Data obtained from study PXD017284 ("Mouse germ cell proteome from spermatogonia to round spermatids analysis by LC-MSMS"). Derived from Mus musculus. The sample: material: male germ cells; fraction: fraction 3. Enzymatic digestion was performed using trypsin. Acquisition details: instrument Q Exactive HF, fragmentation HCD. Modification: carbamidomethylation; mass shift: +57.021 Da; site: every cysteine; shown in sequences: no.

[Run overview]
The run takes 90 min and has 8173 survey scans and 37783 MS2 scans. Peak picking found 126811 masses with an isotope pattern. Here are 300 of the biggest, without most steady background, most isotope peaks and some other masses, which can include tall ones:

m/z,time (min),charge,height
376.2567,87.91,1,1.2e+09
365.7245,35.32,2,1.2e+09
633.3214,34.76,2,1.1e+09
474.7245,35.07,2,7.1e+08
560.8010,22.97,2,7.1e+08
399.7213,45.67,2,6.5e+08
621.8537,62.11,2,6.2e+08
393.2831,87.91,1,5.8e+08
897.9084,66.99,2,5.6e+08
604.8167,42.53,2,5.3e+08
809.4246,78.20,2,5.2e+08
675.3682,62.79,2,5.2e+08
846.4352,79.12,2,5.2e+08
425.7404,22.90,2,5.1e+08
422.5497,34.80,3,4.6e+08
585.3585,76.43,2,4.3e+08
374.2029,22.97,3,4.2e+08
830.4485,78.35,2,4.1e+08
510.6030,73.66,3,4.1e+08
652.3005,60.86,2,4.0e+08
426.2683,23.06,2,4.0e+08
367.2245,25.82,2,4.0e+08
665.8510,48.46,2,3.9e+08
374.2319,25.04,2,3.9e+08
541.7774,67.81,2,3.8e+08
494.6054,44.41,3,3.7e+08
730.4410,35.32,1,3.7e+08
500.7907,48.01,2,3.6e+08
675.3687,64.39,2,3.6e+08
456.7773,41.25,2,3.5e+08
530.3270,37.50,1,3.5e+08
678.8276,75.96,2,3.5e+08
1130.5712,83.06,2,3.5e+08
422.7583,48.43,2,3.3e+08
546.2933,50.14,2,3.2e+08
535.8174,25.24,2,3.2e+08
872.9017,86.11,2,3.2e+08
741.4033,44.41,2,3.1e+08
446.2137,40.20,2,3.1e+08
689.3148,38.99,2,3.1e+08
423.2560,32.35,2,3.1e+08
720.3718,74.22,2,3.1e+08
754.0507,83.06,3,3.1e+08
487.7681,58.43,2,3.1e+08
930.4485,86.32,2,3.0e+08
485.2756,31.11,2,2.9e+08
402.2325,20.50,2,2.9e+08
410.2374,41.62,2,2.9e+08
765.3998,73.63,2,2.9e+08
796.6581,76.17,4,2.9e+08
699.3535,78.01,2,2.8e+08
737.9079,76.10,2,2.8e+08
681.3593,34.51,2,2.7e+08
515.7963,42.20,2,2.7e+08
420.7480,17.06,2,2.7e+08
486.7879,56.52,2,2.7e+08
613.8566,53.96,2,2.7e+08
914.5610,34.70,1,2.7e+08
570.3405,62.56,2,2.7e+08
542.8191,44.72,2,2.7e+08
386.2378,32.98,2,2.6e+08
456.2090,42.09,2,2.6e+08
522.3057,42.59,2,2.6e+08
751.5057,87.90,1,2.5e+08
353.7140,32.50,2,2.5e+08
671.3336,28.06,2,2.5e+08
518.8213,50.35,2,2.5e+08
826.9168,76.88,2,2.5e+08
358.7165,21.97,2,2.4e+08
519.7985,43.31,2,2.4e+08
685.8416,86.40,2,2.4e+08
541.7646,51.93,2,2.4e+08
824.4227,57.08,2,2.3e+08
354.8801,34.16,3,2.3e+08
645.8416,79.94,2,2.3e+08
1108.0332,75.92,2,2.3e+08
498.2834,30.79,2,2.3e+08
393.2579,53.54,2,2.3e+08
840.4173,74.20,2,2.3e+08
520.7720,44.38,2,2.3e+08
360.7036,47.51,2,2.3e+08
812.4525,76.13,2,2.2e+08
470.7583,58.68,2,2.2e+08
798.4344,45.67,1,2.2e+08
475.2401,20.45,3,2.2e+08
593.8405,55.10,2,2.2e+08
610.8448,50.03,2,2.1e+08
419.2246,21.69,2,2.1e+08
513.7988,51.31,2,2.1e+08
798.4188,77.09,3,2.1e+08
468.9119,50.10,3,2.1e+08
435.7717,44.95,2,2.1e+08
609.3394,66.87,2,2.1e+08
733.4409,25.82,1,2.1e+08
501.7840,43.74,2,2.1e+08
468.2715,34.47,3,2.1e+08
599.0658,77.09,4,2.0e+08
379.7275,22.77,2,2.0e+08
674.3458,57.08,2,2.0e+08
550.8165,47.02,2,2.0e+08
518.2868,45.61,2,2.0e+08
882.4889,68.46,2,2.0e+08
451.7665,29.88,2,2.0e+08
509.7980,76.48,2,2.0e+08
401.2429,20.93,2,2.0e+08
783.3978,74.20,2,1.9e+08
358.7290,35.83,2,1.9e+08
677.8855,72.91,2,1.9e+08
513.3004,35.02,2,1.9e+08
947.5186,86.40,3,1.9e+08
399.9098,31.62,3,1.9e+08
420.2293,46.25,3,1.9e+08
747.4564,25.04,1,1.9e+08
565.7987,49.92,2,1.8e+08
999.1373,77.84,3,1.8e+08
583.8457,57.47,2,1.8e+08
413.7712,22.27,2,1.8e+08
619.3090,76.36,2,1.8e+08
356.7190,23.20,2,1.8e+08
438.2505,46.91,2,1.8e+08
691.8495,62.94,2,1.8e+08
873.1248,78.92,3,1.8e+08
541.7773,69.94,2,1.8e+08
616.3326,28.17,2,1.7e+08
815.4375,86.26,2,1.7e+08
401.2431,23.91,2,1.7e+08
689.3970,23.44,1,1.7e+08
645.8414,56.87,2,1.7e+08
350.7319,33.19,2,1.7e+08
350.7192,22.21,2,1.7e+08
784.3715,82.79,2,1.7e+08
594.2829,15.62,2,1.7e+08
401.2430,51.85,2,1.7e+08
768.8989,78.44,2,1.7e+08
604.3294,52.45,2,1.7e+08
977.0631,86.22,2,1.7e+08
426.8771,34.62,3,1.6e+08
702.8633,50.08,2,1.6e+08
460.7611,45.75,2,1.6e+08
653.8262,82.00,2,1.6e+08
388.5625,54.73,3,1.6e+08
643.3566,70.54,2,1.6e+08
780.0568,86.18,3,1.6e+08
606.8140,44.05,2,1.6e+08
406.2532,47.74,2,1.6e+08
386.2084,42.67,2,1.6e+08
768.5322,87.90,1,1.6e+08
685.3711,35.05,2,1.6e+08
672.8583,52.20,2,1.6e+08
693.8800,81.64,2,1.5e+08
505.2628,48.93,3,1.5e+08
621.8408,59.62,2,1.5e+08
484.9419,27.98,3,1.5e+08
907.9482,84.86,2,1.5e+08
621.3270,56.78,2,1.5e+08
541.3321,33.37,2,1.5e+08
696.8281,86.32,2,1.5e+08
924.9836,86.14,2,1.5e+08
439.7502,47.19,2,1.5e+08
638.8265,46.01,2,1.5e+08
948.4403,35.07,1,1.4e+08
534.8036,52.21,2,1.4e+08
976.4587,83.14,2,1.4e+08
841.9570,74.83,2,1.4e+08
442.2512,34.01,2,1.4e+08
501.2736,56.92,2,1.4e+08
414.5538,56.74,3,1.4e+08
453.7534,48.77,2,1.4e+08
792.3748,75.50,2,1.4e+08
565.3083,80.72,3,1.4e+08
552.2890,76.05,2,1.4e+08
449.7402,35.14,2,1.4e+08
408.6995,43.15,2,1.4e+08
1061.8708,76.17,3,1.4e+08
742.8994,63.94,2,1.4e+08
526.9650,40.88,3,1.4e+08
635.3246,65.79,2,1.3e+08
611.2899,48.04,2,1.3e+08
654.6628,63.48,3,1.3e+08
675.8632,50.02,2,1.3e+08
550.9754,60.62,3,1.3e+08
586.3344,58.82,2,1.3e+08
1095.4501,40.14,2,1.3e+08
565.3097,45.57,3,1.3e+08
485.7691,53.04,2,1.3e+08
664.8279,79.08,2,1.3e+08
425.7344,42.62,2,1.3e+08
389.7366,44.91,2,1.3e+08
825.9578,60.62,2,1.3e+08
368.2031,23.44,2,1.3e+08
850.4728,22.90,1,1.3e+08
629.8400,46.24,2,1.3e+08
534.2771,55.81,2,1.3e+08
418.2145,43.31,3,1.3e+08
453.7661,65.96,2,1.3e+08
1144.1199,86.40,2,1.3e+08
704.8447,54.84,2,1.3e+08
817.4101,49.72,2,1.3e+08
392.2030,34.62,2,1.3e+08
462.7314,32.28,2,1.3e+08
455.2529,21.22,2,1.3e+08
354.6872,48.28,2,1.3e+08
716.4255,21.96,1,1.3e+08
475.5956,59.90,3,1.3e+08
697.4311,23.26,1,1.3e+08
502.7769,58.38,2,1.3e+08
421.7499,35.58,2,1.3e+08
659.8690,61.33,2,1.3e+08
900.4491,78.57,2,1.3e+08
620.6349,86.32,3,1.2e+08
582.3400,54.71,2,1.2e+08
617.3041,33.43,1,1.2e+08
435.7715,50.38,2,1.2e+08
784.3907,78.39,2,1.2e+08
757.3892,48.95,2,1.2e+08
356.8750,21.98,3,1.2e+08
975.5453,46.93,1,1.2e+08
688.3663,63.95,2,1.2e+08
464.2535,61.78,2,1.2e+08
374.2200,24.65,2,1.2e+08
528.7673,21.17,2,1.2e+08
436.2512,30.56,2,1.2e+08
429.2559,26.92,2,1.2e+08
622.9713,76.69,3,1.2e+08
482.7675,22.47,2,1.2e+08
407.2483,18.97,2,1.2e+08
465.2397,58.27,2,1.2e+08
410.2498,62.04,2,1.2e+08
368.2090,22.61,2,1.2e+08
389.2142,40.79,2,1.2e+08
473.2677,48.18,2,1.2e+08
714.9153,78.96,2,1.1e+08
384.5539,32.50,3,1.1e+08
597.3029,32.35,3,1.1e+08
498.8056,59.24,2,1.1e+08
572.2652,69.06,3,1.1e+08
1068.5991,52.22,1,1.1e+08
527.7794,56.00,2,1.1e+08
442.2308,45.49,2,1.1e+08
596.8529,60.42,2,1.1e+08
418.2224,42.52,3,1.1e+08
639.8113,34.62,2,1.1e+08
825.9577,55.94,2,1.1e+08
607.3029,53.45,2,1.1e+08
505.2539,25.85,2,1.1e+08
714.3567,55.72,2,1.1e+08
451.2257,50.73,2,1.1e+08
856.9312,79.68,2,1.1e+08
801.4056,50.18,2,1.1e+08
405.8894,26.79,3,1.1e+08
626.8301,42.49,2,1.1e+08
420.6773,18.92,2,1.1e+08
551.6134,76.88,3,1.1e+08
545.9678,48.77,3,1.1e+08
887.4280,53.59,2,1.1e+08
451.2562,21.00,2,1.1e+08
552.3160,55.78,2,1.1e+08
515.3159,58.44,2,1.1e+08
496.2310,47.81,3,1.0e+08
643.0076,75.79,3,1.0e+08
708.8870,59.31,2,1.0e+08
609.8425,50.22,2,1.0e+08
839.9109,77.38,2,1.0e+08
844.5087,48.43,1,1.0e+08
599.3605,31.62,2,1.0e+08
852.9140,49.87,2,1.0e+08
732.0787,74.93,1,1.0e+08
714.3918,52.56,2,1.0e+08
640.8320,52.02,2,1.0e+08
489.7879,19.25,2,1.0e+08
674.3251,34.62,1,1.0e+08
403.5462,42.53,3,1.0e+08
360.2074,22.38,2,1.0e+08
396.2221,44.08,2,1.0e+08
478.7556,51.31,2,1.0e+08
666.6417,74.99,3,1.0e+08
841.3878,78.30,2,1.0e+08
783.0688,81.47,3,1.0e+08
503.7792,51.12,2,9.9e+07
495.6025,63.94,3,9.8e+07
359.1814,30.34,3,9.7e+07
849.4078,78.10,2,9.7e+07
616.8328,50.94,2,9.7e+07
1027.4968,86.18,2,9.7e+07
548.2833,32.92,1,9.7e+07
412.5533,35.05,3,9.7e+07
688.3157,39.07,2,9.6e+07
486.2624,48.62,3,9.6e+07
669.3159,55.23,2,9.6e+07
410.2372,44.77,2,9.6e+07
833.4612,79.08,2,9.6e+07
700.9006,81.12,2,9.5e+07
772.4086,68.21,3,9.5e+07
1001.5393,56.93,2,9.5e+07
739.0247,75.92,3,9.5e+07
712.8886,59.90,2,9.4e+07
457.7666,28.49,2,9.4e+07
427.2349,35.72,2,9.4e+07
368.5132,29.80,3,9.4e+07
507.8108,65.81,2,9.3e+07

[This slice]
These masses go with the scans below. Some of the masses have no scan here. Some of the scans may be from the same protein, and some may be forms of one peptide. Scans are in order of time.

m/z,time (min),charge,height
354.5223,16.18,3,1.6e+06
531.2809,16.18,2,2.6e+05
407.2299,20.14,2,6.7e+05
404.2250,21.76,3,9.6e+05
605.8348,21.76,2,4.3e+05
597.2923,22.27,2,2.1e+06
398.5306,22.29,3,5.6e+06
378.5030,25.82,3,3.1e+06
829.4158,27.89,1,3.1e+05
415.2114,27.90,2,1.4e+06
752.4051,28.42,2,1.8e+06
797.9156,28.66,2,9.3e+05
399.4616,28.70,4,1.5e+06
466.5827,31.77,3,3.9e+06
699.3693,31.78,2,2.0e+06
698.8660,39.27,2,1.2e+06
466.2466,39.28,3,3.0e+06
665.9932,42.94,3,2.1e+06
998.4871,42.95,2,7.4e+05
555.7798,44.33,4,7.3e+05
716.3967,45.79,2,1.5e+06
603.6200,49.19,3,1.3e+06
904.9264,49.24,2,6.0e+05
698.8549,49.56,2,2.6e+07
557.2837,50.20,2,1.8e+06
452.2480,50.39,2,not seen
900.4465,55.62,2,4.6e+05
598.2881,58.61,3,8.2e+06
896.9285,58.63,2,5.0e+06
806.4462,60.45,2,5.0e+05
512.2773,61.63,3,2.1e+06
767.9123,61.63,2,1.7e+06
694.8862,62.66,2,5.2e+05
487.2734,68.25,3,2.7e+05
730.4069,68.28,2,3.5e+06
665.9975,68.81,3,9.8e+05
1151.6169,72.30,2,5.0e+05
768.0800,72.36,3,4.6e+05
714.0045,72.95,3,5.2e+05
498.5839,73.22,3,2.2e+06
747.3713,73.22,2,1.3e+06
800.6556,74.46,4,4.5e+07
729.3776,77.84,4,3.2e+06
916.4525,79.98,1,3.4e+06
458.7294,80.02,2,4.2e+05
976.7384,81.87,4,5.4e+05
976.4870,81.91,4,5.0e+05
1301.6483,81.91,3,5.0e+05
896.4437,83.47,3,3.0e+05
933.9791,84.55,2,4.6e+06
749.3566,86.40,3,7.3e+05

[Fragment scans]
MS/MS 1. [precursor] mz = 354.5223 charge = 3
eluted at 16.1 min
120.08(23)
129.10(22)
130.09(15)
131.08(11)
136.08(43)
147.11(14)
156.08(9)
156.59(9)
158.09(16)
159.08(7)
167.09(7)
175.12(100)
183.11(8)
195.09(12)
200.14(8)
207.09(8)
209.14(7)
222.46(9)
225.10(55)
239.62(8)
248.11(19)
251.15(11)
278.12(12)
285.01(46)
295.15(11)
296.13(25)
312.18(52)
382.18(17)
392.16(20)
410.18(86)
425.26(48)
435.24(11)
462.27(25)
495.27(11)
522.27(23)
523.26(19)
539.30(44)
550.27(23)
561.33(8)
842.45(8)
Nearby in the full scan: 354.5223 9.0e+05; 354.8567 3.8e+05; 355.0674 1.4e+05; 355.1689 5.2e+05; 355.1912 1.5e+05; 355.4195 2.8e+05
First choice: HSANINLHR, 0.99
Source protein: Zinc finger protein basonuclin-2 (Bnc2, Q8BMQ3)
Assignments: SA-CO internal 131.08 | y2^2 156.59 | y1-NH3 158.09 | SA internal 159.08 | y1 175.12 | b2-H2O 207.09 | b2 225.10 | LH internal 251.15 | b3-H2O 278.12 | y2-NH3 295.15 | b3 296.13 | y2 312.18 | a4 382.18 | b4-H2O 392.16 | b4 410.18 | y3 425.26 | a5 495.27 | y4-NH3 522.27 | b5 523.26 | y4 539.30

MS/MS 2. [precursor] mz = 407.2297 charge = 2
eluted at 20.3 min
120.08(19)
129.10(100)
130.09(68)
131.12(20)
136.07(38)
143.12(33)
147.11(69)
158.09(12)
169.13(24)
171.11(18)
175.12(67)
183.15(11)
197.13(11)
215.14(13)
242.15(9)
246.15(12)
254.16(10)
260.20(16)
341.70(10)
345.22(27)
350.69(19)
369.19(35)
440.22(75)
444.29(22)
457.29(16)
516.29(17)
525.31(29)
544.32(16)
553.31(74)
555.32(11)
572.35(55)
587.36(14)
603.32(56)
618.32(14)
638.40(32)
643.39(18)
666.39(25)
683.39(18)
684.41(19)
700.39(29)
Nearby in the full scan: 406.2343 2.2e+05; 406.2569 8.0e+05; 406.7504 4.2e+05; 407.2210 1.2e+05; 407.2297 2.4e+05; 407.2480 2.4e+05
First choice: IPSVQNR, 0.90 / LPGRENK, 0.05
Source protein: NGFI-A-binding protein 1 (Nab1, Q61122)
Assignments under the best match: y1-NH3 158.09 | y1 175.12 | a2 183.15 | y6^2 350.69 | y4 516.29 | y5 603.32

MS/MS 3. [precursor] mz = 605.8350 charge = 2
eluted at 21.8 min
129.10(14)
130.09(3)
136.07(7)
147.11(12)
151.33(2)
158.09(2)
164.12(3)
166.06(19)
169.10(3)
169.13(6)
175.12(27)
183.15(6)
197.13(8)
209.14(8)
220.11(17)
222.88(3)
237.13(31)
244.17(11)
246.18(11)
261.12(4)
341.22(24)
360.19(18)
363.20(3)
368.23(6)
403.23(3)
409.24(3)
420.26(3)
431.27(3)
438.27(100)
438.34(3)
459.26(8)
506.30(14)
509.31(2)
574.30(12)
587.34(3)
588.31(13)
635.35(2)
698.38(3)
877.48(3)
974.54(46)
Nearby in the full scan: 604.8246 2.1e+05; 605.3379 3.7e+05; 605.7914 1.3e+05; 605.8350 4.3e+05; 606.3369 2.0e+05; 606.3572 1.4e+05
First choice: VHPNKAEFIR, 0.90
Source protein: ARF GTPase-activating protein GIT2 (Git2, Q9JLQ2)
Assignments: y1-NH3 158.09 | y1 175.12 | a2 209.14 | b2 237.13 | y5 635.35 | y7 877.48 | y8 974.54

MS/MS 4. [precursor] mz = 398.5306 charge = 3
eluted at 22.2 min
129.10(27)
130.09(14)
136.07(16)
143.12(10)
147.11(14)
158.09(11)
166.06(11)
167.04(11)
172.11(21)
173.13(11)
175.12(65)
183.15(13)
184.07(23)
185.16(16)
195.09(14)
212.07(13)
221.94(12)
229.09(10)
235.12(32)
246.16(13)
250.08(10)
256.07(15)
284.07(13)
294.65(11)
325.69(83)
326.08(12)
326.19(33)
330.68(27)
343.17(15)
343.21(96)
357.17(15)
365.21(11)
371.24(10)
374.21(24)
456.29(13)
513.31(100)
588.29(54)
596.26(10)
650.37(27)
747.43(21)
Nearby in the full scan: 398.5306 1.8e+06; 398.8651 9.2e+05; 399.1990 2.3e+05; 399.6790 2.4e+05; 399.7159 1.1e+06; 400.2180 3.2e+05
First choice: NNMSPHGIPAR, 0.99
Source protein: Metastasis-associated protein MTA1 (Mta1, Q8K4B0)
Assignments: y1-NH3 158.09 | y3^2 172.11 | y1 175.12 | HG internal 195.09 | b2-NH3 212.07 | b2 229.09 | PH internal 235.12 | y2 246.16 | y6^2 325.69 | y3 343.21 | y7^2 374.21 | y4 456.29 | y5 513.31 | y6 650.37 | y7 747.43

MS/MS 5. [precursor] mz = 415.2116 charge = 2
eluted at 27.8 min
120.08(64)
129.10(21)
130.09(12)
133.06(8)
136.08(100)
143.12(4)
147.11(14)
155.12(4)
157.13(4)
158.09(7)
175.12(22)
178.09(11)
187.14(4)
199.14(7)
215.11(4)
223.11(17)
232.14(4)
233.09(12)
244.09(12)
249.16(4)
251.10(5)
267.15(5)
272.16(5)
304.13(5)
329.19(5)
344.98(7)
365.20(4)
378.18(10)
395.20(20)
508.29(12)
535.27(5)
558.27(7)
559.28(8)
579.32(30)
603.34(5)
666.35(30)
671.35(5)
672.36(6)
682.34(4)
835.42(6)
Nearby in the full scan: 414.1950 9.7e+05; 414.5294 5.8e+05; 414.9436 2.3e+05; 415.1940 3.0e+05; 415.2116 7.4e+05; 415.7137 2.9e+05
First choice: YSAIYGR, 0.99
Source protein: NGFI-A-binding protein 1 (Nab1, Q61122)
Assignments: imm(Y) 136.08 | y1-NH3 158.09 | y1 175.12 | y2-NH3 215.11 | a2 223.11 | y2 232.14 | b2-H2O 233.09 | b2 251.10 | SAI internal 272.16 | b3-H2O 304.13 | y3-NH3 378.18 | y3 395.20 | y4 508.29 | y5 579.32 | y6 666.35

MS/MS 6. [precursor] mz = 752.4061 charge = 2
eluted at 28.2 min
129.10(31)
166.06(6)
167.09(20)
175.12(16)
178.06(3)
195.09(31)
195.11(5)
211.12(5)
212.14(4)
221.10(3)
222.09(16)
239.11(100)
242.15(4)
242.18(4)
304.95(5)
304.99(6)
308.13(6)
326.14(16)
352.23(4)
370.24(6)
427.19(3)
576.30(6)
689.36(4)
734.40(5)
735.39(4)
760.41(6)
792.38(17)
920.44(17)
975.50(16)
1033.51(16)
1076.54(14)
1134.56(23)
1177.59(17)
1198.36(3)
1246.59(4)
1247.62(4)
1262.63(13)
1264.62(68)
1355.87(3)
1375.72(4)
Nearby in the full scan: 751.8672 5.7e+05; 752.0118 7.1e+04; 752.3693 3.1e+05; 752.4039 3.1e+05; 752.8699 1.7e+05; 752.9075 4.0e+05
First choice: KLQTLQSENSSLR, 0.99
Source protein: ARF GTPase-activating protein GIT2 (Git2, Q9JLQ2)
Assignments: y1 175.12 | b2 242.18 | b3-H2O 352.23 | b3 370.24 | y7 792.38 | y8 920.44 | y9 1033.51 | y10 1134.56 | y11 1262.63 | y12 1375.72
Probable co-eluting peptide: THSTTSQAINVGMR [z=2] - b2 239.11 | b3 326.14 | b4 427.19 | y7 760.41 | y9 975.50 | y10 1076.54 | y11 1177.59 | y12 1264.62

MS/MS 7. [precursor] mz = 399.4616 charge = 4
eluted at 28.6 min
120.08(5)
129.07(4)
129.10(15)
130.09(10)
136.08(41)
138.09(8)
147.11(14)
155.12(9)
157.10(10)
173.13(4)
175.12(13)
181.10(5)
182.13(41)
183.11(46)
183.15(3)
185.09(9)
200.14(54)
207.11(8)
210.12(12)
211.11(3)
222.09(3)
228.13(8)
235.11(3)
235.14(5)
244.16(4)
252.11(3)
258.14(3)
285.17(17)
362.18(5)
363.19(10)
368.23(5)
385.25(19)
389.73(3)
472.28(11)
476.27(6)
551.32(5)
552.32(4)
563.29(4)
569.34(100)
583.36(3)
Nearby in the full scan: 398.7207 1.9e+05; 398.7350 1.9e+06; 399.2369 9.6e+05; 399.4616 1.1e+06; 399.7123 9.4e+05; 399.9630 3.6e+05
First choice: VYQNHVQHLISEK, 0.90
Source protein: Rho GTPase-activating protein 5 (Arhgap5, P97393)
Assignments: y1-H2O 129.10 | y1-NH3 130.09 | imm(Y) 136.08 | y1 147.11 | a2 235.14 | y2-H2O 258.14 | b6-H2O^2 362.18 | y3 363.19 | y4 476.27

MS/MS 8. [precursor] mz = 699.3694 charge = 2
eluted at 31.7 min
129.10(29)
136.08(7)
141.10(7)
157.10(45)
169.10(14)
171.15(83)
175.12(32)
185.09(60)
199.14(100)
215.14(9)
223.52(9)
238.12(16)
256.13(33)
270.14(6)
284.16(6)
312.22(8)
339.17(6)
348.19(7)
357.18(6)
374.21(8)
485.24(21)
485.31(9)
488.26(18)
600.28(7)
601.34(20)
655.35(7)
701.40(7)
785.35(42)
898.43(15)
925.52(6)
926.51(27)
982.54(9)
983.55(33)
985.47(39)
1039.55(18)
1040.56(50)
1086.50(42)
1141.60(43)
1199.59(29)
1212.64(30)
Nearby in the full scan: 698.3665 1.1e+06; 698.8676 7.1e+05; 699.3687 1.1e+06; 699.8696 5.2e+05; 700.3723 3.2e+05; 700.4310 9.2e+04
First choice: VVLTSLGQDHNSK, 0.99
Source protein: GATOR2 complex protein MIOS (Mios, Q8VE19)
Assignments: y1-H2O 129.10 | a2 171.15 | b2 199.14 | LT internal 215.14 | b3 312.22 | y3 348.19 | y4 485.24 | y7 785.35 | y8 898.43 | y9 985.47 | y10 1086.50 | y11 1199.59
Probable co-eluting peptide: SPATGGPQVLNAQR [z=2] - y1 175.12 | b2 185.09 | b3 256.13 | y3 374.21 | y4 488.26 | y5 601.34 | y9 982.54 | y10 1039.55

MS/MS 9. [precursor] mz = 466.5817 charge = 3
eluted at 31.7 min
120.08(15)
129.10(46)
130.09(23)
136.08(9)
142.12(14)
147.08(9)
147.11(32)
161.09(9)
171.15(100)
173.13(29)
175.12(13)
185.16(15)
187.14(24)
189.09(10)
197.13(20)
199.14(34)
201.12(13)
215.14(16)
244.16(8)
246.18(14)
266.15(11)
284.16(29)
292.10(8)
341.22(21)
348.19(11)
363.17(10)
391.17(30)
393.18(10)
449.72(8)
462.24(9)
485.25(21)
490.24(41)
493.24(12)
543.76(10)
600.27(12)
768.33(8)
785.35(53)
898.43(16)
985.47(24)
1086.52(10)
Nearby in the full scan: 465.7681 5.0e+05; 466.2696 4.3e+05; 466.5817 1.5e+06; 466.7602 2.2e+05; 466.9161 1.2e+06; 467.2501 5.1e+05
Same neutral mass as scan 8, in a different charge state and at about the same time. Recurring here: scan 8's b2, y3, y4, y7, y8, y9 and y10.
First choice: VVLTSLGQDHNSK, 0.99
Source protein: GATOR2 complex protein MIOS (Mios, Q8VE19)
Assignments: y1-H2O 129.10 | y1-NH3 130.09 | y1 147.11 | TS-CO internal 161.09 | a2 171.15 | SL-CO internal 173.13 | LT-CO internal 187.14 | TS internal 189.09 | LT-H2O internal 197.13 | b2 199.14 | SL internal 201.12 | LT internal 215.14 | y3 348.19 | y7^2 393.18 | y8^2 449.72 | y4 485.25 | y9^2 493.24 | y10^2 543.76 | y5 600.27 | y7-NH3 768.33 | y7 785.35 | y8 898.43 | y9 985.47 | y10 1086.52

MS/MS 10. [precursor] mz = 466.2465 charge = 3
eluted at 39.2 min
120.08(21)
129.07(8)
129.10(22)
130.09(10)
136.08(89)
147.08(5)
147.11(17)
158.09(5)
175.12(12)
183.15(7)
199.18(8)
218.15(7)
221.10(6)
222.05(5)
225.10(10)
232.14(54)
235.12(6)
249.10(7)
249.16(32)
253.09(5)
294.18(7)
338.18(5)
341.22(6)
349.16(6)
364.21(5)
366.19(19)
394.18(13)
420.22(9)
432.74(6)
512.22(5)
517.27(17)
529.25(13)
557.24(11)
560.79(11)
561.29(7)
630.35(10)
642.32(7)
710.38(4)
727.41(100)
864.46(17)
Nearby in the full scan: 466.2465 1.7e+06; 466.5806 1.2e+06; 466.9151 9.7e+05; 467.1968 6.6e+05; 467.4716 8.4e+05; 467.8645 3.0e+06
First choice: IYGAQHPLGLDGR, 0.99
Source protein: Zinc finger protein basonuclin-2 (Bnc2, Q8BMQ3)
Assignments: GA internal 129.07 | imm(Y) 136.08 | y1-NH3 158.09 | y1 175.12 | y2 232.14 | HP internal 235.12 | a2 249.16 | y7^2 364.21 | GAQH internal 394.18 | y8^2 432.74 | y5 517.27 | y11^2 560.79 | y6 630.35 | y12^2 642.32 | y7-NH3 710.38 | y7 727.41 | y8 864.46

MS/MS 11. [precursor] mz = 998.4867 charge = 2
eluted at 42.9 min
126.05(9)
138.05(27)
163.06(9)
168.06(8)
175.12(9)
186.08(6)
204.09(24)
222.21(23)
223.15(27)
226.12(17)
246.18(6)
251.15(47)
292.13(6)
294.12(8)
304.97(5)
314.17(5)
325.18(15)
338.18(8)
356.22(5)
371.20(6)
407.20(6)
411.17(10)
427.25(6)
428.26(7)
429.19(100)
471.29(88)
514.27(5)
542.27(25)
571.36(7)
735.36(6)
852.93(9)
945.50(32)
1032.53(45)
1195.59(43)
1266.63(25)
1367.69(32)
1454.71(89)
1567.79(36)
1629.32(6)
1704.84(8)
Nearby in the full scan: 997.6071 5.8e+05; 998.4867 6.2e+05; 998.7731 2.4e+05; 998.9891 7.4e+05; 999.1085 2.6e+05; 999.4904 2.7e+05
First choice: YQHLSTAYSPITTETQR, 0.99
Source protein: Dedicator of cytokinesis protein 6 (Dock6, Q8VDR9)
Assignments: y1 175.12 | HL-CO internal 223.15 | HL internal 251.15 | b2 292.13 | b3-H2O 411.17 | b3 429.19 | b4 542.27 | y6 735.36 | y15^2 852.93 | y8 945.50 | y9 1032.53 | y10 1195.59 | y11 1266.63 | y12 1367.69 | y13 1454.71 | y14 1567.79 | y15 1704.84

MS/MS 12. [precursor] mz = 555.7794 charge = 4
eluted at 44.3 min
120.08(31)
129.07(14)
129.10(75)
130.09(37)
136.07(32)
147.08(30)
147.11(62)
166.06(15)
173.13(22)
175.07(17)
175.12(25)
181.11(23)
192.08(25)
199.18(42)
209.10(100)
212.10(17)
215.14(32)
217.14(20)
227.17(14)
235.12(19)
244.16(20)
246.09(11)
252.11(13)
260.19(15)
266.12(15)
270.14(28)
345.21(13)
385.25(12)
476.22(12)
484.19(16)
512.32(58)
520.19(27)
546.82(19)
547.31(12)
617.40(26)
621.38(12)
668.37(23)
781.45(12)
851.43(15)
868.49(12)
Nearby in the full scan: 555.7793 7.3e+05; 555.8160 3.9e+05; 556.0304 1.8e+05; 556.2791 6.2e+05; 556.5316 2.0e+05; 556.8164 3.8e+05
First choice: SSLIMNPHASTN[Deamidated]GQLSVHTPK, 0.60 / SSLIMN[Deamidated]PHASTNGQLSVHTPK, 0.15
Source protein: Forkhead box protein P1 (Foxp1, P58462), if the peptide is right
Assignments under the best match: y1-H2O 129.10 | y1-NH3 130.09 | a2 147.08 | y1 147.11 | b2 175.07 | y2 244.16 | b3-H2O 270.14 | y3 345.21 | y6 668.37 | y7 781.45

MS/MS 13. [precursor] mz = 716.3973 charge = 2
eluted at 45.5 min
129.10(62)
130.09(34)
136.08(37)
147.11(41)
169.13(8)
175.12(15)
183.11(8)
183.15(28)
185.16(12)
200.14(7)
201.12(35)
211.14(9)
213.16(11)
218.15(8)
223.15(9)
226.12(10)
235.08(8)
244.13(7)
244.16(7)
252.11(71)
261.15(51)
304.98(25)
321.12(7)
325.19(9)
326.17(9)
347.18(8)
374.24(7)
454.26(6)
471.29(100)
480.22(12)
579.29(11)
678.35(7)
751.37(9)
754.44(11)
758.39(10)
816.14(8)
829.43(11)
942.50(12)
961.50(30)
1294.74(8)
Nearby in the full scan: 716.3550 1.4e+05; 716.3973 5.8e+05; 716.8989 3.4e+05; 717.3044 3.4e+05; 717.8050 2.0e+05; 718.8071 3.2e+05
First choice: HNLDVVSPVPINK, 0.99
Source protein: Rho GTPase-activating protein 5 (Arhgap5, P97393)
Assignments: y1-H2O 129.10 | y1-NH3 130.09 | y1 147.11 | PI-CO internal 183.15 | PI internal 211.14 | b2-NH3 235.08 | y2-NH3 244.13 | b2 252.11 | y2 261.15 | PIN internal 325.19 | b3-H2O 347.18 | y3 374.24 | y4-NH3 454.26 | y4 471.29 | b4 480.22 | b5 579.29 | b6 678.35 | y7 754.44 | b9 961.50 | y12 1294.74

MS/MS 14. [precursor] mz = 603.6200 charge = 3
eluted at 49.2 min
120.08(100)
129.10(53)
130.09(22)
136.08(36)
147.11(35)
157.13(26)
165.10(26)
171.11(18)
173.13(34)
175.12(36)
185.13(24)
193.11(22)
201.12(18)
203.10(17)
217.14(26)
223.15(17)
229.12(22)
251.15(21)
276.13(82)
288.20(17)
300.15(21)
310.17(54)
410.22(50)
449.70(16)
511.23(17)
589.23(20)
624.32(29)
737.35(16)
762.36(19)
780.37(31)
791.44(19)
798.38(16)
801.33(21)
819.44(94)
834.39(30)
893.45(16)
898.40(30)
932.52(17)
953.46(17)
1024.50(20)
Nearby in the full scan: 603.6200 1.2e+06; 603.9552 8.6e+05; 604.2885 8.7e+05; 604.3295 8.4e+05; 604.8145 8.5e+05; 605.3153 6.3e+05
First choice: MLEHLSSLPTQM[Oxidation]DYK, 0.99
Source protein: Signal peptidase complex subunit 1 (Spcs1, Q9D958)
Assignments: y1-H2O 129.10 | y1-NH3 130.09 | imm(Y) 136.08 | y1 147.11 | a2 217.14 | y2 310.17 | y7^2 449.70 | b4 511.23 | PTQM[Oxidation]D internal 589.23 | b5 624.32 | y6-CH4SO 737.35 | b7-H2O 780.37 | b7 798.38 | y6 801.33 | y7-CH4SO 834.39 | b8-H2O 893.45 | y7 898.40

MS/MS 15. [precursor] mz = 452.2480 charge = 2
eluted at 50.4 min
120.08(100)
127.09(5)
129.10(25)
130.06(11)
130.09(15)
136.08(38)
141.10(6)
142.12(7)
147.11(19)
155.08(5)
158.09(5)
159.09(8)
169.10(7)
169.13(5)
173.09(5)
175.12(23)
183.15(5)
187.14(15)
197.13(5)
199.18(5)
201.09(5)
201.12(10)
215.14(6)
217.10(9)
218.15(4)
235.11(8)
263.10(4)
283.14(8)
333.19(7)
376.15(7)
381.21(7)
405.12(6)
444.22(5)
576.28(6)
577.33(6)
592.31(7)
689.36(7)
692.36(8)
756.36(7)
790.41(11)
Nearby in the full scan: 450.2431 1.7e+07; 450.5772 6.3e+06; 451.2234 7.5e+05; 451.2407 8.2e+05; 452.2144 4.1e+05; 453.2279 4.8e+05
First choice: ITLDQWK, 0.99
Source protein: Centrin-4 (Cetn4, Q8K4K1)
Assignments: y1-H2O 129.10 | y1-NH3 130.09 | y1 147.11 | imm(W) 159.09 | a2 187.14 | b2-H2O 197.13 | b2 215.14 | y2 333.19 | y3-NH3 444.22 | y4 576.28 | y5 689.36 | y6 790.41

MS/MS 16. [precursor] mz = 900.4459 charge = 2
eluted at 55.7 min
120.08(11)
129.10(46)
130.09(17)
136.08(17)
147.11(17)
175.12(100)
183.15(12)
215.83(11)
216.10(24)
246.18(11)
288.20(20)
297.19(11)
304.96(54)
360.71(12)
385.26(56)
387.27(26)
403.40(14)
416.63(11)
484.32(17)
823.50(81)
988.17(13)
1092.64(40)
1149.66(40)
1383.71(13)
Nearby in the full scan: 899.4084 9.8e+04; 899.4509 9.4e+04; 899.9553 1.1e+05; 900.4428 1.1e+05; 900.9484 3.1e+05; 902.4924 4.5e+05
First choice: NTNSSM[Oxidation]GPATPLEVPLR, 0.99
Source protein: Tudor and KH domain-containing protein (Tdrkh, Q80VL1)
Assignments: y1 175.12 | b2 216.10 | y2 288.20 | y3 385.26 | y4 484.32 | y7 823.50 | y10 1092.64 | y11 1149.66 | y13 1383.71

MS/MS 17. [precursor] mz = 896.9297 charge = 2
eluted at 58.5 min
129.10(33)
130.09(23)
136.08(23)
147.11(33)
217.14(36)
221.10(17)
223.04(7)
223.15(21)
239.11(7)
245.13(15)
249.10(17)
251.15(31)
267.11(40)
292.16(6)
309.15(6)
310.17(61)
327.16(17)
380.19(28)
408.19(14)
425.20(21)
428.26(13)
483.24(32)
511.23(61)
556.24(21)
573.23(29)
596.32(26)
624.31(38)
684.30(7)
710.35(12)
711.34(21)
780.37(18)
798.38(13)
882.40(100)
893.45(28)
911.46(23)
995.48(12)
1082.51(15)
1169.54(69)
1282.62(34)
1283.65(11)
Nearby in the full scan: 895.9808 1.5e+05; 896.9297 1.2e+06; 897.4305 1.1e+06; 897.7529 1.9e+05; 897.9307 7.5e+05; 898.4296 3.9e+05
Against scan 14, the neutral mass is about 15.99 Da lighter. Recurring here: scan 14's b4, b5, b7, y1 and y2. Shifted by that mass: that scan's y7 to 882.40.
First choice: MLEHLSSLPTQMDYK, 0.99
Source protein: Signal peptidase complex subunit 1 (Spcs1, Q9D958)
Assignments: y1-H2O 129.10 | y1-NH3 130.09 | imm(Y) 136.08 | y1 147.11 | a2 217.14 | HL-CO internal 223.15 | EH-CO internal 239.11 | b2 245.13 | EH-H2O internal 249.10 | HL internal 251.15 | EH internal 267.11 | y2-H2O 292.16 | PTQ-H2O internal 309.15 | y2 310.17 | PTQ internal 327.16 | LEH internal 380.19 | y3 425.20 | a4 483.24 | b4 511.23 | y4 556.24 | PTQMD internal 573.23 | a5 596.32 | b5 624.31 | y5 684.30 | y12^2 710.35 | b6 711.34 | b7-H2O 780.37 | b7 798.38 | y7 882.40 | b8-H2O 893.45 | b8 911.46 | y8 995.48 | y9 1082.51 | y10 1169.54 | y11 1282.62

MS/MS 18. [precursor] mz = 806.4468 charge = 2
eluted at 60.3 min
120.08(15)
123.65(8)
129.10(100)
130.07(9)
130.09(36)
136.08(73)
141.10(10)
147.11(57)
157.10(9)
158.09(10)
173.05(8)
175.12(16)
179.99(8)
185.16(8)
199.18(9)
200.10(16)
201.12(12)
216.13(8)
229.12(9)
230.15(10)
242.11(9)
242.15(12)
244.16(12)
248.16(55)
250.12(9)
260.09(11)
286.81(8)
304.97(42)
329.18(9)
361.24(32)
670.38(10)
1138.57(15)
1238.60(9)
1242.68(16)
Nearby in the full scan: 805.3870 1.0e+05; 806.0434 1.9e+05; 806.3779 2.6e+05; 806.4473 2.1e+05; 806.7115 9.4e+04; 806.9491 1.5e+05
First choice: KSGPPSVEDLQILTK, 0.98
Source protein: Fasciculation and elongation protein zeta-2 (Fez2, Q6TYB5)
Assignments: y1-H2O 129.10 | y1-NH3 130.09 | y1 147.11 | b2 216.13 | y2-H2O 230.15 | SGP internal 242.11 | y2 248.16 | y3 361.24 | y12^2 670.38 | b11 1138.57 | y11 1242.68

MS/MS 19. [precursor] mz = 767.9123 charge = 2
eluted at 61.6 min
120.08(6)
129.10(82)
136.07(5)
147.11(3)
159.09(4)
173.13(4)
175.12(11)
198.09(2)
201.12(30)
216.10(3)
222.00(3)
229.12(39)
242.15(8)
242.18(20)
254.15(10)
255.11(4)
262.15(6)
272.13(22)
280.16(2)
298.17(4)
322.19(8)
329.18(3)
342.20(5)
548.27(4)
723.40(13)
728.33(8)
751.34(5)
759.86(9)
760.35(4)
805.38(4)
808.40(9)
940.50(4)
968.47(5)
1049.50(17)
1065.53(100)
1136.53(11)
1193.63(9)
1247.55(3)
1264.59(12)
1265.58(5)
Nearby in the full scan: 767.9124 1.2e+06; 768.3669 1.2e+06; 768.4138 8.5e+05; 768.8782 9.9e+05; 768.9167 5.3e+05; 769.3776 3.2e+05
First choice: DILKPTVPYGEFR, 0.99
Source protein: Mitogen-activated protein kinase 7 (Mapk7, Q9WVS8)
Assignments: imm(F) 120.08 | imm(Y) 136.07 | y1 175.12 | a2 201.12 | b2 229.12 | LK internal 242.18 | PTV-H2O internal 280.16 | PTV internal 298.17 | y2 322.19 | b3 342.20 | y6-NH3 751.34 | y8 968.47 | y9 1065.53 | y10 1193.63

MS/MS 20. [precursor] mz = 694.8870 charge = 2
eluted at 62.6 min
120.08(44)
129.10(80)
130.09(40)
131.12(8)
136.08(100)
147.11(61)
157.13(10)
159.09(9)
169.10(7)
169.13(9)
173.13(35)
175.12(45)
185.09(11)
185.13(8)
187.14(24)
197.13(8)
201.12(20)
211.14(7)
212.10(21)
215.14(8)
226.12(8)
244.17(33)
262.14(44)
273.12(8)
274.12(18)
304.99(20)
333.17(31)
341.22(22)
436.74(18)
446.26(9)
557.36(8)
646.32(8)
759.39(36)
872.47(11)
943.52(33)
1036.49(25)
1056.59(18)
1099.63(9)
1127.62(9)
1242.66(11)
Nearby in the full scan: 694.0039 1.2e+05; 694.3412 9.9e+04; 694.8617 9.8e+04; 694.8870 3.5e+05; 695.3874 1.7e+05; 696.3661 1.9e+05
First choice: RDISSSLIALADK, 0.99
Source protein: Metastasis-associated protein MTA1 (Mta1, Q8K4B0)
Assignments: y1-H2O 129.10 | y1-NH3 130.09 | y1 147.11 | y2 262.14 | y3 333.17 | b8^2 436.74 | y4 446.26 | b6 646.32 | b7 759.39 | b8 872.47 | b9 943.52 | b10 1056.59 | y11-H2O 1099.63 | b12 1242.66

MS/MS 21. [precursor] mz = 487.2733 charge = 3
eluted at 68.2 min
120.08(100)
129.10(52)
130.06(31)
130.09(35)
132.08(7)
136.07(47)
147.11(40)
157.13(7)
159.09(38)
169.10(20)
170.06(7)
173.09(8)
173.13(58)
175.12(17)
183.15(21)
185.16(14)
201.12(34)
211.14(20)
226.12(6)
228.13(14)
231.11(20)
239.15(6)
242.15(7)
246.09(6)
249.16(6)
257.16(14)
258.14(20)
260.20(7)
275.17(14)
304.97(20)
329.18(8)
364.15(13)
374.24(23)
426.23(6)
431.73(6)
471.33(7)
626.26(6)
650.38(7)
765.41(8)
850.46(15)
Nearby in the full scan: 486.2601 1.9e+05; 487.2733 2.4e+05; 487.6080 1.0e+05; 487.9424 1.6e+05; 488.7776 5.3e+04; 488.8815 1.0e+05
First choice: SLQPAIAEYIVQK, 0.99
Source protein: Histone-lysine N-methyltransferase SUV39H2 (Suv39h2, Q9EQQ0)
Assignments: y1-H2O 129.10 | y1-NH3 130.09 | imm(Y) 136.07 | y1 147.11 | a2 173.13 | b2 201.12 | y2-H2O 257.16 | y2-NH3 258.14 | y2 275.17 | b3 329.18 | AEY internal 364.15 | y3 374.24 | b4 426.23 | y5 650.38 | y7 850.46

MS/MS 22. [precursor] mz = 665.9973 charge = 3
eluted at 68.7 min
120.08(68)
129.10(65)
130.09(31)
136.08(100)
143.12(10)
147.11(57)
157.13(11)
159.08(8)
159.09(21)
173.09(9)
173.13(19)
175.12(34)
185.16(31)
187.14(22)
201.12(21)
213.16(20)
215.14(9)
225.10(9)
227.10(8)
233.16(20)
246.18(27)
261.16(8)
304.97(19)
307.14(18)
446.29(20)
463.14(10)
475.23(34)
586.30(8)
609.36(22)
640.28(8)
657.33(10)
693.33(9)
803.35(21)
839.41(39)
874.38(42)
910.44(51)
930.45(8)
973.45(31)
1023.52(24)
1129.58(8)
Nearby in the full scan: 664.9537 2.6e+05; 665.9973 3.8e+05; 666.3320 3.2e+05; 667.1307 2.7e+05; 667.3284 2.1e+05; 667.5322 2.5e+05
First choice: GCTALHYAVLADDYSIVK, 0.99
Source protein: Mitochondrial disaggregase (Clpb, Q60649)
Assignments: y1-H2O 129.10 | y1-NH3 130.09 | imm(Y) 136.08 | y1 147.11 | TA internal 173.09 | SI-CO internal 173.13 | VL-CO internal 185.16 | SI internal 201.12 | VL internal 213.16 | y4-NH3^2 215.14 | y2 246.18 | y4 446.29 | y5 609.36 | b6 640.28 | b7 803.35 | y7 839.41 | b8 874.38 | y8 910.44 | b9 973.45 | y9 1023.52

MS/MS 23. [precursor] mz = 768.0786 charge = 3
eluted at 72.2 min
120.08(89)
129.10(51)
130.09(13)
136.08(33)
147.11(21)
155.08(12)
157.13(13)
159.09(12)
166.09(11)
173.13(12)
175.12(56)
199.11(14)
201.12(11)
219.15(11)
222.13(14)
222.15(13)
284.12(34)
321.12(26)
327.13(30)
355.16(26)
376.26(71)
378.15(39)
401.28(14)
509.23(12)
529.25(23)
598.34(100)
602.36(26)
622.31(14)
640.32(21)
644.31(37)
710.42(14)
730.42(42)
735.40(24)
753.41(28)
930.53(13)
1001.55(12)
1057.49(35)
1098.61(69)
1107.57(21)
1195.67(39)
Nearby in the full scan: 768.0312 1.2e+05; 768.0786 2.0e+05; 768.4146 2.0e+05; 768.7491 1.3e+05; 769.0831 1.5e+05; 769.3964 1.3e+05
First choice: LPGGDLSLPGEAPPATVQAATLAR, 0.90
Source protein: Dedicator of cytokinesis protein 6 (Dock6, Q8VDR9)
Assignments: PG internal 155.08 | LS-CO internal 173.13 | y1 175.12 | LS internal 201.12 | y4-NH3^2 222.13 | PGE internal 284.12 | PGGD internal 327.13 | PGEA internal 355.16 | y12^2 598.34 | y6 602.36 | b7-H2O 622.31 | b7 640.32 | y7 730.42 | b8-H2O 735.40 | b8 753.41 | y9 930.53 | y11 1098.61 | b12 1107.57 | y12 1195.67

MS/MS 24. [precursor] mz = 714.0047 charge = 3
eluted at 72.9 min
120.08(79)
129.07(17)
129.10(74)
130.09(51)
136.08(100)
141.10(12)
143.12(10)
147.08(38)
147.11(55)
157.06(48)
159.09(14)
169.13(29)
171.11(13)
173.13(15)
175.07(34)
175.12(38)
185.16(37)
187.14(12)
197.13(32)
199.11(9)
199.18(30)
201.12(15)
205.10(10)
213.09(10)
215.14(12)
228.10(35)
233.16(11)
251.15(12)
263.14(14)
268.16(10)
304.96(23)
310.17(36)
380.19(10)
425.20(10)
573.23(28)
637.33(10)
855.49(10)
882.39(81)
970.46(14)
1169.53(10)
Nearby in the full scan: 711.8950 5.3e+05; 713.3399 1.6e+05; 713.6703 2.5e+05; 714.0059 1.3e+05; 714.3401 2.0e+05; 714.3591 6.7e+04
First choice: SSATMLEHLSSLPTQMDYK as its M+1 isotope, 0.90
Source protein: Signal peptidase complex subunit 1 (Spcs1, Q9D958)
Assignments: y1-H2O 129.10 | y1-NH3 130.09 | imm(Y) 136.08 | a2 147.08 | y1 147.11 | b2-H2O 157.06 | PT-CO internal 171.11 | LS-CO internal 173.13 | b2 175.07 | PT internal 199.11 | LS internal 201.12 | b3-H2O 228.10 | HL internal 251.15 | y2 310.17 | LEH internal 380.19 | y3 425.20 | PTQMD internal 573.23 | y7 882.39 | b9 970.46 | y10 1169.53

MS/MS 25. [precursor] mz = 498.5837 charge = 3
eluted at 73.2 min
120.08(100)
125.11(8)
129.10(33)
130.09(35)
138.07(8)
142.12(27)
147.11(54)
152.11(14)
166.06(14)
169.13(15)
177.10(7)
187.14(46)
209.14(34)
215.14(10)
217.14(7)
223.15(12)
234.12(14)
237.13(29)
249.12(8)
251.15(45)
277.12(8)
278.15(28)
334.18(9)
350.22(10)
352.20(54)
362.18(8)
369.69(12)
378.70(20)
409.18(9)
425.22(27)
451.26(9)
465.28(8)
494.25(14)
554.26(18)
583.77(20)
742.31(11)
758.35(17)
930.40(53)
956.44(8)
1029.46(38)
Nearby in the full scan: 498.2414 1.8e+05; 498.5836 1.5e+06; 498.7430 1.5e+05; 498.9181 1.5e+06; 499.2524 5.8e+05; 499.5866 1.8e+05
First choice: LTLHVGDGFEFMK, 0.99
Source protein: Spermidine synthase (Srm, Q64674)
Assignments: imm(F) 120.08 | y1-H2O 129.10 | y1-NH3 130.09 | y1 147.11 | a2 187.14 | HV-CO internal 209.14 | b2 215.14 | LH-CO internal 223.15 | HV internal 237.13 | FE-CO internal 249.12 | LH internal 251.15 | FE internal 277.12 | y2 278.15 | TLH-H2O internal 334.18 | LHV internal 350.22 | TLH internal 352.20 | HVGD internal 409.18 | y3 425.22 | TLHV internal 451.26 | b4 465.28 | y4 554.26 | y10^2 583.77 | y6 758.35 | y8 930.40 | y9 1029.46

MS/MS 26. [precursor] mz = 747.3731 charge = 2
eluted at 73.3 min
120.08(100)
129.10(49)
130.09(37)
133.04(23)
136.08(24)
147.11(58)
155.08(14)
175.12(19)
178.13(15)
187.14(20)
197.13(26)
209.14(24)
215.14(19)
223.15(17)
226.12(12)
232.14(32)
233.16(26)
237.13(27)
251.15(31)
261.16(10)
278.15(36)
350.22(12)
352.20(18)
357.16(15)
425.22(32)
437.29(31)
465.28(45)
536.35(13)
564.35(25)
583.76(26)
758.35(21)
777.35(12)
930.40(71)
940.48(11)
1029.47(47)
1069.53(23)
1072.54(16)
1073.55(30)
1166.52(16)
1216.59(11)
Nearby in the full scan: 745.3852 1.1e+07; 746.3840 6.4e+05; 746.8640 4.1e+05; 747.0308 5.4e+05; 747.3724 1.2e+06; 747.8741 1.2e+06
Same neutral mass as scan 25, at another charge and at about the same time. Recurring here: scan 25's b4, y1, y2, y3, y6, y8, y9 and y10^2.
First choice: LTLHVGDGFEFMK, 0.99
Source protein: Spermidine synthase (Srm, Q64674)
Assignments: imm(F) 120.08 | y1-H2O 129.10 | y1-NH3 130.09 | y1 147.11 | a2 187.14 | b2-H2O 197.13 | HV-CO internal 209.14 | b2 215.14 | LH-CO internal 223.15 | HV internal 237.13 | LH internal 251.15 | y2 278.15 | LHV internal 350.22 | TLH internal 352.20 | y3 425.22 | a4 437.29 | b4 465.28 | a5 536.35 | b5 564.35 | y10^2 583.76 | y6 758.35 | y8 930.40 | b9 940.48 | y9 1029.47 | b10 1069.53 | y10 1166.52 | b11 1216.59

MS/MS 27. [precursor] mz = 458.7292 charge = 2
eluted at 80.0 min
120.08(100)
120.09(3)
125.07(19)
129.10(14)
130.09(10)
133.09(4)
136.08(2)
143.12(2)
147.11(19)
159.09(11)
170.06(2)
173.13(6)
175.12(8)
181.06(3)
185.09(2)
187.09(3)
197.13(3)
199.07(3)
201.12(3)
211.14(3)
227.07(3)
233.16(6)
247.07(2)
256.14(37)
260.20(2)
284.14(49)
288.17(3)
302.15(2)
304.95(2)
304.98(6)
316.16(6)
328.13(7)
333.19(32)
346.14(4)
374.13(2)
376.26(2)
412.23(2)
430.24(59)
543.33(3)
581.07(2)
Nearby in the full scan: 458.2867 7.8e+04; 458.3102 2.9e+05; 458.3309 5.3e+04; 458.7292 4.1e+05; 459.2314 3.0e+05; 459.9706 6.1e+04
First choice: [Gln->pyro-Glu]-QDFLPWK, 0.99
Source protein: Metastasis-associated protein MTA1 (Mta1, Q8K4B0) (or a close relative)
Assignments: imm(F) 120.08 | y1-H2O 129.10 | y1-NH3 130.09 | y1 147.11 | imm(W) 159.09 | a2 199.07 | LP internal 211.14 | b2 227.07 | PW-CO internal 256.14 | PW internal 284.14 | y2-NH3 316.16 | y2 333.19 | a3 346.14 | b3 374.13 | y3-H2O 412.23 | y3 430.24 | y4 543.33

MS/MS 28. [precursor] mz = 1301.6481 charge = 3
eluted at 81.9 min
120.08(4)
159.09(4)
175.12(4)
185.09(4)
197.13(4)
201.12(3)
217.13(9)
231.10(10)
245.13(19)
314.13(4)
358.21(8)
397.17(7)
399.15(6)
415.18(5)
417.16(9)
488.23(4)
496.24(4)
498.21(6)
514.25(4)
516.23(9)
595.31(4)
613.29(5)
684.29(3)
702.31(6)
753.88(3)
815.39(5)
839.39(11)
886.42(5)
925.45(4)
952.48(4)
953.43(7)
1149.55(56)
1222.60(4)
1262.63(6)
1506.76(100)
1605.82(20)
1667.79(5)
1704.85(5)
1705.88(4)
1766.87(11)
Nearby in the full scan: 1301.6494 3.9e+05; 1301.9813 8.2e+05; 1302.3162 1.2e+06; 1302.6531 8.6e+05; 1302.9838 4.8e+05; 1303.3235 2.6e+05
First choice: ETDAVWLATQNHSTLVTETTVVPFLPVNPEYSSTR, 0.90
Source protein: ARF GTPase-activating protein GIT2 (Git2, Q9JLQ2)
Assignments: imm(F) 120.08 | imm(W) 159.09 | y1 175.12 | VP internal 197.13 | VT internal 201.12 | PF-CO internal 217.13 | b2 231.10 | PF internal 245.13 | PFL internal 358.21 | b4-H2O 399.15 | b4 417.16 | a5 488.23 | b5-H2O 498.21 | b5 516.23 | y5 613.29 | b6-H2O 684.29 | b6 702.31 | y13^2 753.88 | b7 815.39 | y7 839.39 | b8 886.42 | b17-H2O^2 925.45 | y8 953.43 | y10 1149.55 | y11 1262.63 | y13 1506.76 | y14 1605.82 | b15 1667.79 | b16 1766.87

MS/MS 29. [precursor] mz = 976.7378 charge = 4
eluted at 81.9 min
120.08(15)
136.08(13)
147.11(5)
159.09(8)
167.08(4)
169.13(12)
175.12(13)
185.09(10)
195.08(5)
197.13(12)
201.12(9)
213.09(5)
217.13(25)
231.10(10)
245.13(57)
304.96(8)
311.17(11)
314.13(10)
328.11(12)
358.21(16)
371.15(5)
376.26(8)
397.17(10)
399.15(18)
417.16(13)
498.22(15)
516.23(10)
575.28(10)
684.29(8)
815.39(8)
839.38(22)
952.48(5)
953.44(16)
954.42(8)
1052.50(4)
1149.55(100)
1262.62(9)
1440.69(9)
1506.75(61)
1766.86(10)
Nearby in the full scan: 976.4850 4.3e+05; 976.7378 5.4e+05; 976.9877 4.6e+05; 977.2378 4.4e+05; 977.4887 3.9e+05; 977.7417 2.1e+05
First choice: ETDAVWLATQNHSTLVTETTVVPFLPVNPEYSSTR as its M+1 isotope, 0.90
Source protein: ARF GTPase-activating protein GIT2 (Git2, Q9JLQ2)
Assignments: imm(F) 120.08 | imm(Y) 136.08 | imm(W) 159.09 | VP-CO internal 169.13 | y1 175.12 | VP internal 197.13 | VT internal 201.12 | b2-H2O 213.09 | PF-CO internal 217.13 | b2 231.10 | PF internal 245.13 | PVN internal 311.17 | b3-H2O 328.11 | PFL internal 358.21 | b4-H2O 399.15 | b4 417.16 | b5-H2O 498.22 | b5 516.23 | y10^2 575.28 | b6-H2O 684.29 | b7 815.39 | y7 839.38 | y8 953.44 | y9 1052.50 | y10 1149.55 | y11 1262.62 | y13 1506.75 | b16 1766.86

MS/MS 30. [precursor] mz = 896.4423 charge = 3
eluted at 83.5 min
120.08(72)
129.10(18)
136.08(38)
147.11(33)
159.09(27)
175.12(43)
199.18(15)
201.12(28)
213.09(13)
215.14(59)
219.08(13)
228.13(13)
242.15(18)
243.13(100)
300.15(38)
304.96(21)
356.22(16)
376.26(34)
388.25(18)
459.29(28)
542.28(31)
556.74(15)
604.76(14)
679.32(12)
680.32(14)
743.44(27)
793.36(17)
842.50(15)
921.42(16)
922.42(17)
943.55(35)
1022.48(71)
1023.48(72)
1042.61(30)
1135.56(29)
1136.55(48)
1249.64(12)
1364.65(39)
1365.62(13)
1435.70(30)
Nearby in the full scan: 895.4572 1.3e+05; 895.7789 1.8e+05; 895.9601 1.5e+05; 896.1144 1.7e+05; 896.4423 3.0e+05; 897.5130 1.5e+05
First choice: QFDQDHNINLASMEVTVNAVAGALK as its M+2 isotope, 0.90
Source protein: Rho GTPase-activating protein 5 (Arhgap5, P97393)
Assignments: imm(F) 120.08 | y1-H2O 129.10 | y1 147.11 | VAG internal 228.13 | AVA internal 242.15 | y4 388.25 | y5 459.29 | b9^2 556.74 | b10-NH3^2 604.76 | y8 743.44 | y9 842.50 | b16^2 922.42 | y10 943.55 | y11 1042.61 | b12-H2O 1365.62

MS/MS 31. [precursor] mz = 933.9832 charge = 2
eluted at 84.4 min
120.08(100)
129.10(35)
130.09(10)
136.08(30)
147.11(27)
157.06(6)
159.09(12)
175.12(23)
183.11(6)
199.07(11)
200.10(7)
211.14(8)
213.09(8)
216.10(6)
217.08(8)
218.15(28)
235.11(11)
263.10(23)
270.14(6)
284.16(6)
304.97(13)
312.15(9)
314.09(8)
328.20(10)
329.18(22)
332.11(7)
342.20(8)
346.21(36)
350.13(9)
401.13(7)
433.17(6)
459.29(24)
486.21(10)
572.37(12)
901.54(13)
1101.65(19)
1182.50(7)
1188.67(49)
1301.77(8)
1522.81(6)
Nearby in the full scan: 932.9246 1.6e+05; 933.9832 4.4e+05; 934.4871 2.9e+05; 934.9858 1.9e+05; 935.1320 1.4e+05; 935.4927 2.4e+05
First choice: FN[Deamidated]SESLSSLTDILIQAK, 0.98
Source protein: Steroid 17-alpha-hydroxylase/17,20 lyase (Cyp17a1, P27786)
Assignments: imm(F) 120.08 | y1-H2O 129.10 | y1-NH3 130.09 | y1 147.11 | SE-H2O internal 199.07 | QA internal 200.10 | SE internal 217.08 | y2 218.15 | a2 235.11 | b2 263.10 | y3-H2O 328.20 | y3-NH3 329.18 | DIL internal 342.20 | y3 346.21 | b3 350.13 | y4 459.29 | y5 572.37 | y8 901.54 | y10 1101.65 | b11 1182.50 | y11 1188.67 | y12 1301.77

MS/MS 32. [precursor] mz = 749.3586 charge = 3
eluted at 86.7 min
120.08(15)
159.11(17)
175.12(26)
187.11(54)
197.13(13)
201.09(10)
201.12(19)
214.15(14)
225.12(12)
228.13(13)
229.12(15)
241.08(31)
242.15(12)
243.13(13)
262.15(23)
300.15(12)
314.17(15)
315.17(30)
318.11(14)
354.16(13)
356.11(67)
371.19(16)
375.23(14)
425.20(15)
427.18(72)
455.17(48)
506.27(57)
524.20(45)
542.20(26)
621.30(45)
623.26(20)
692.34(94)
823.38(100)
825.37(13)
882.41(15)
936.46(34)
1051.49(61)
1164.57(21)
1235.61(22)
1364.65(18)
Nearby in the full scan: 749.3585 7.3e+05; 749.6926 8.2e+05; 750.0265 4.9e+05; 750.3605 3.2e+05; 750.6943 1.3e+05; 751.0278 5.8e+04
First choice: [Gln->pyro-Glu]-QEDVSVQLEALDIMADMLSR, 0.99
Source protein: Cullin-associated NEDD8-dissociated protein 1 (Cand1, Q6ZQ38)
Assignments: VS-CO internal 159.11 | y1 175.12 | VS internal 187.11 | EA internal 201.09 | LS internal 201.12 | QL-CO internal 214.15 | LE-H2O internal 225.12 | VQ internal 228.13 | LD internal 229.12 | b2 241.08 | QL internal 242.15 | LE internal 243.13 | y2 262.15 | ALD internal 300.15 | LEA internal 314.17 | SVQ internal 315.17 | MAD internal 318.11 | b3 356.11 | QLE internal 371.19 | y3 375.23 | a4 427.18 | b4 455.17 | y4 506.27 | b5-H2O 524.20 | b5 542.20 | y5 621.30 | b6-H2O 623.26 | y6 692.34 | y7 823.38 | b8 882.41 | y8 936.46 | y9 1051.49 | y10 1164.57 | y11 1235.61 | y12 1364.65

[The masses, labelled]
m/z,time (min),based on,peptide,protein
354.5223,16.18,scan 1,HSANINLHR,Bnc2
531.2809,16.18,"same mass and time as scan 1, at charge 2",HSANINLHR,Bnc2
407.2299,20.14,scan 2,IPSVQNR,Nab1
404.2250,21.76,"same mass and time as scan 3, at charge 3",VHPNKAEFIR,Git2
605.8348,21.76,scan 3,VHPNKAEFIR,Git2
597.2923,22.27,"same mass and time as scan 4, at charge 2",NNMSPHGIPAR,Mta1
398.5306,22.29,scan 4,NNMSPHGIPAR,Mta1
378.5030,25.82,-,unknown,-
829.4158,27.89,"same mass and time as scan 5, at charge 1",YSAIYGR,Nab1
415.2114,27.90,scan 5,YSAIYGR,Nab1
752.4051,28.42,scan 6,KLQTLQSENSSLR,Git2
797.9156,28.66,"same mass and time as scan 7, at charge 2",VYQNHVQHLISEK,Arhgap5
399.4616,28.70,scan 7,VYQNHVQHLISEK,Arhgap5
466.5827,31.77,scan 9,VVLTSLGQDHNSK,Mios
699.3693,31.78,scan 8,VVLTSLGQDHNSK,Mios
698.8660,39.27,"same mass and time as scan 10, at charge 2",IYGAQHPLGLDGR,Bnc2
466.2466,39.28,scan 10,IYGAQHPLGLDGR,Bnc2
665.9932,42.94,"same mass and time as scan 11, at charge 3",YQHLSTAYSPITTETQR,Dock6
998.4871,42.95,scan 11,YQHLSTAYSPITTETQR,Dock6
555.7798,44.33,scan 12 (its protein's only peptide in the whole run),SSLIMNPHASTN[Deamidated]GQLSVHTPK (uncertain),"Foxp1, if the peptide is right (rests on one peptide)"
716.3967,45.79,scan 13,HNLDVVSPVPINK,Arhgap5
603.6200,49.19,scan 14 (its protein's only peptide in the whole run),MLEHLSSLPTQM[Oxidation]DYK,Spcs1 (rests on one peptide)
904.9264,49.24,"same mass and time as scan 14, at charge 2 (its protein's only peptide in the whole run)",MLEHLSSLPTQM[Oxidation]DYK,Spcs1 (rests on one peptide)
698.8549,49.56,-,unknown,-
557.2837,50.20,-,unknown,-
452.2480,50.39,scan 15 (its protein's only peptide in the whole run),ITLDQWK,Cetn4 (rests on one peptide)
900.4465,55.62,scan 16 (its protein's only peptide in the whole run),NTNSSM[Oxidation]GPATPLEVPLR,Tdrkh (rests on one peptide)
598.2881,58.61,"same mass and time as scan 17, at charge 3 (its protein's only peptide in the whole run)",MLEHLSSLPTQMDYK,Spcs1 (rests on one peptide)
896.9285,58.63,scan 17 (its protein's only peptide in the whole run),MLEHLSSLPTQMDYK,Spcs1 (rests on one peptide)
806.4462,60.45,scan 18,KSGPPSVEDLQILTK,Fez2
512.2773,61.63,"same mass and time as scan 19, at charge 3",DILKPTVPYGEFR,Mapk7
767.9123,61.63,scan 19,DILKPTVPYGEFR,Mapk7
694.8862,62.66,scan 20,RDISSSLIALADK,Mta1
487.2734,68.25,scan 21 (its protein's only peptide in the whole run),SLQPAIAEYIVQK,Suv39h2 (rests on one peptide)
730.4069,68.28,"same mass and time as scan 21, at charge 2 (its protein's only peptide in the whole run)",SLQPAIAEYIVQK,Suv39h2 (rests on one peptide)
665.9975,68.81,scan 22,GCTALHYAVLADDYSIVK,Clpb
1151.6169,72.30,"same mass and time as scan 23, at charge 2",LPGGDLSLPGEAPPATVQAATLAR,Dock6
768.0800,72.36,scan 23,LPGGDLSLPGEAPPATVQAATLAR,Dock6
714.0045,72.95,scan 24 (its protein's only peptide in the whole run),SSATMLEHLSSLPTQMDYK as its M+1 isotope,Spcs1 (rests on one peptide)
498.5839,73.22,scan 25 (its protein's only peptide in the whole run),LTLHVGDGFEFMK,Srm (rests on one peptide)
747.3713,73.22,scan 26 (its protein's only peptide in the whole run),LTLHVGDGFEFMK,Srm (rests on one peptide)
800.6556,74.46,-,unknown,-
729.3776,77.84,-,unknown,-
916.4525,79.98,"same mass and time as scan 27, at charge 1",[Gln->pyro-Glu]-QDFLPWK,Mta1 (or a close relative)
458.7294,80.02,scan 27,[Gln->pyro-Glu]-QDFLPWK,Mta1 (or a close relative)
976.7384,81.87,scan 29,ETDAVWLATQNHSTLVTETTVVPFLPVNPEYSSTR as its M+1 isotope,Git2
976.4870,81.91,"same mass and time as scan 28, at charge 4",ETDAVWLATQNHSTLVTETTVVPFLPVNPEYSSTR,Git2
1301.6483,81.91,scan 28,ETDAVWLATQNHSTLVTETTVVPFLPVNPEYSSTR,Git2
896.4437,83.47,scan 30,QFDQDHNINLASMEVTVNAVAGALK as its M+2 isotope,Arhgap5
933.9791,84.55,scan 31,FN[Deamidated]SESLSSLTDILIQAK,Cyp17a1
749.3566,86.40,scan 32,[Gln->pyro-Glu]-QEDVSVQLEALDIMADMLSR,Cand1

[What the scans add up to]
- Scans 1 and 10: 2 peptides of Zinc finger protein basonuclin-2 (Bnc2, Q8BMQ3). These scans cover residues 909-917 and 948-960 of its 1127 residues.
- Scans 2 and 5: 2 peptides of NGFI-A-binding protein 1 (Nab1, Q61122). These scans cover residues 251-257 and 427-433 of its 486 residues.
- Scans 3, 6, 28 and 29: 3 peptides of ARF GTPase-activating protein GIT2 (Git2, Q9JLQ2). These scans cover residues 99-108, 292-326 and 413-425 of its 708 residues.
- Scans 4, 20 and 27: 3 peptides of Metastasis-associated protein MTA1 (Mta1, Q8K4B0). These scans cover residues 49-61, 312-318 and 446-456 of its 715 residues. 1 of the peptides could also come from a close relative.
- Scans 7, 13 and 30: 3 peptides of Rho GTPase-activating protein 5 (Arhgap5, P97393). These scans cover residues 413-425, 759-771 and 1312-1336 of its 1503 residues.
- Scans 11 and 23: 2 peptides of Dedicator of cytokinesis protein 6 (Dock6, Q8VDR9). These scans cover residues 127-143 and 840-863 of its 2080 residues.
- Scans 14, 17 and 24: 2 peptides of Signal peptidase complex subunit 1 (Spcs1, Q9D958). These scans cover residues 56-74 of its 161 residues.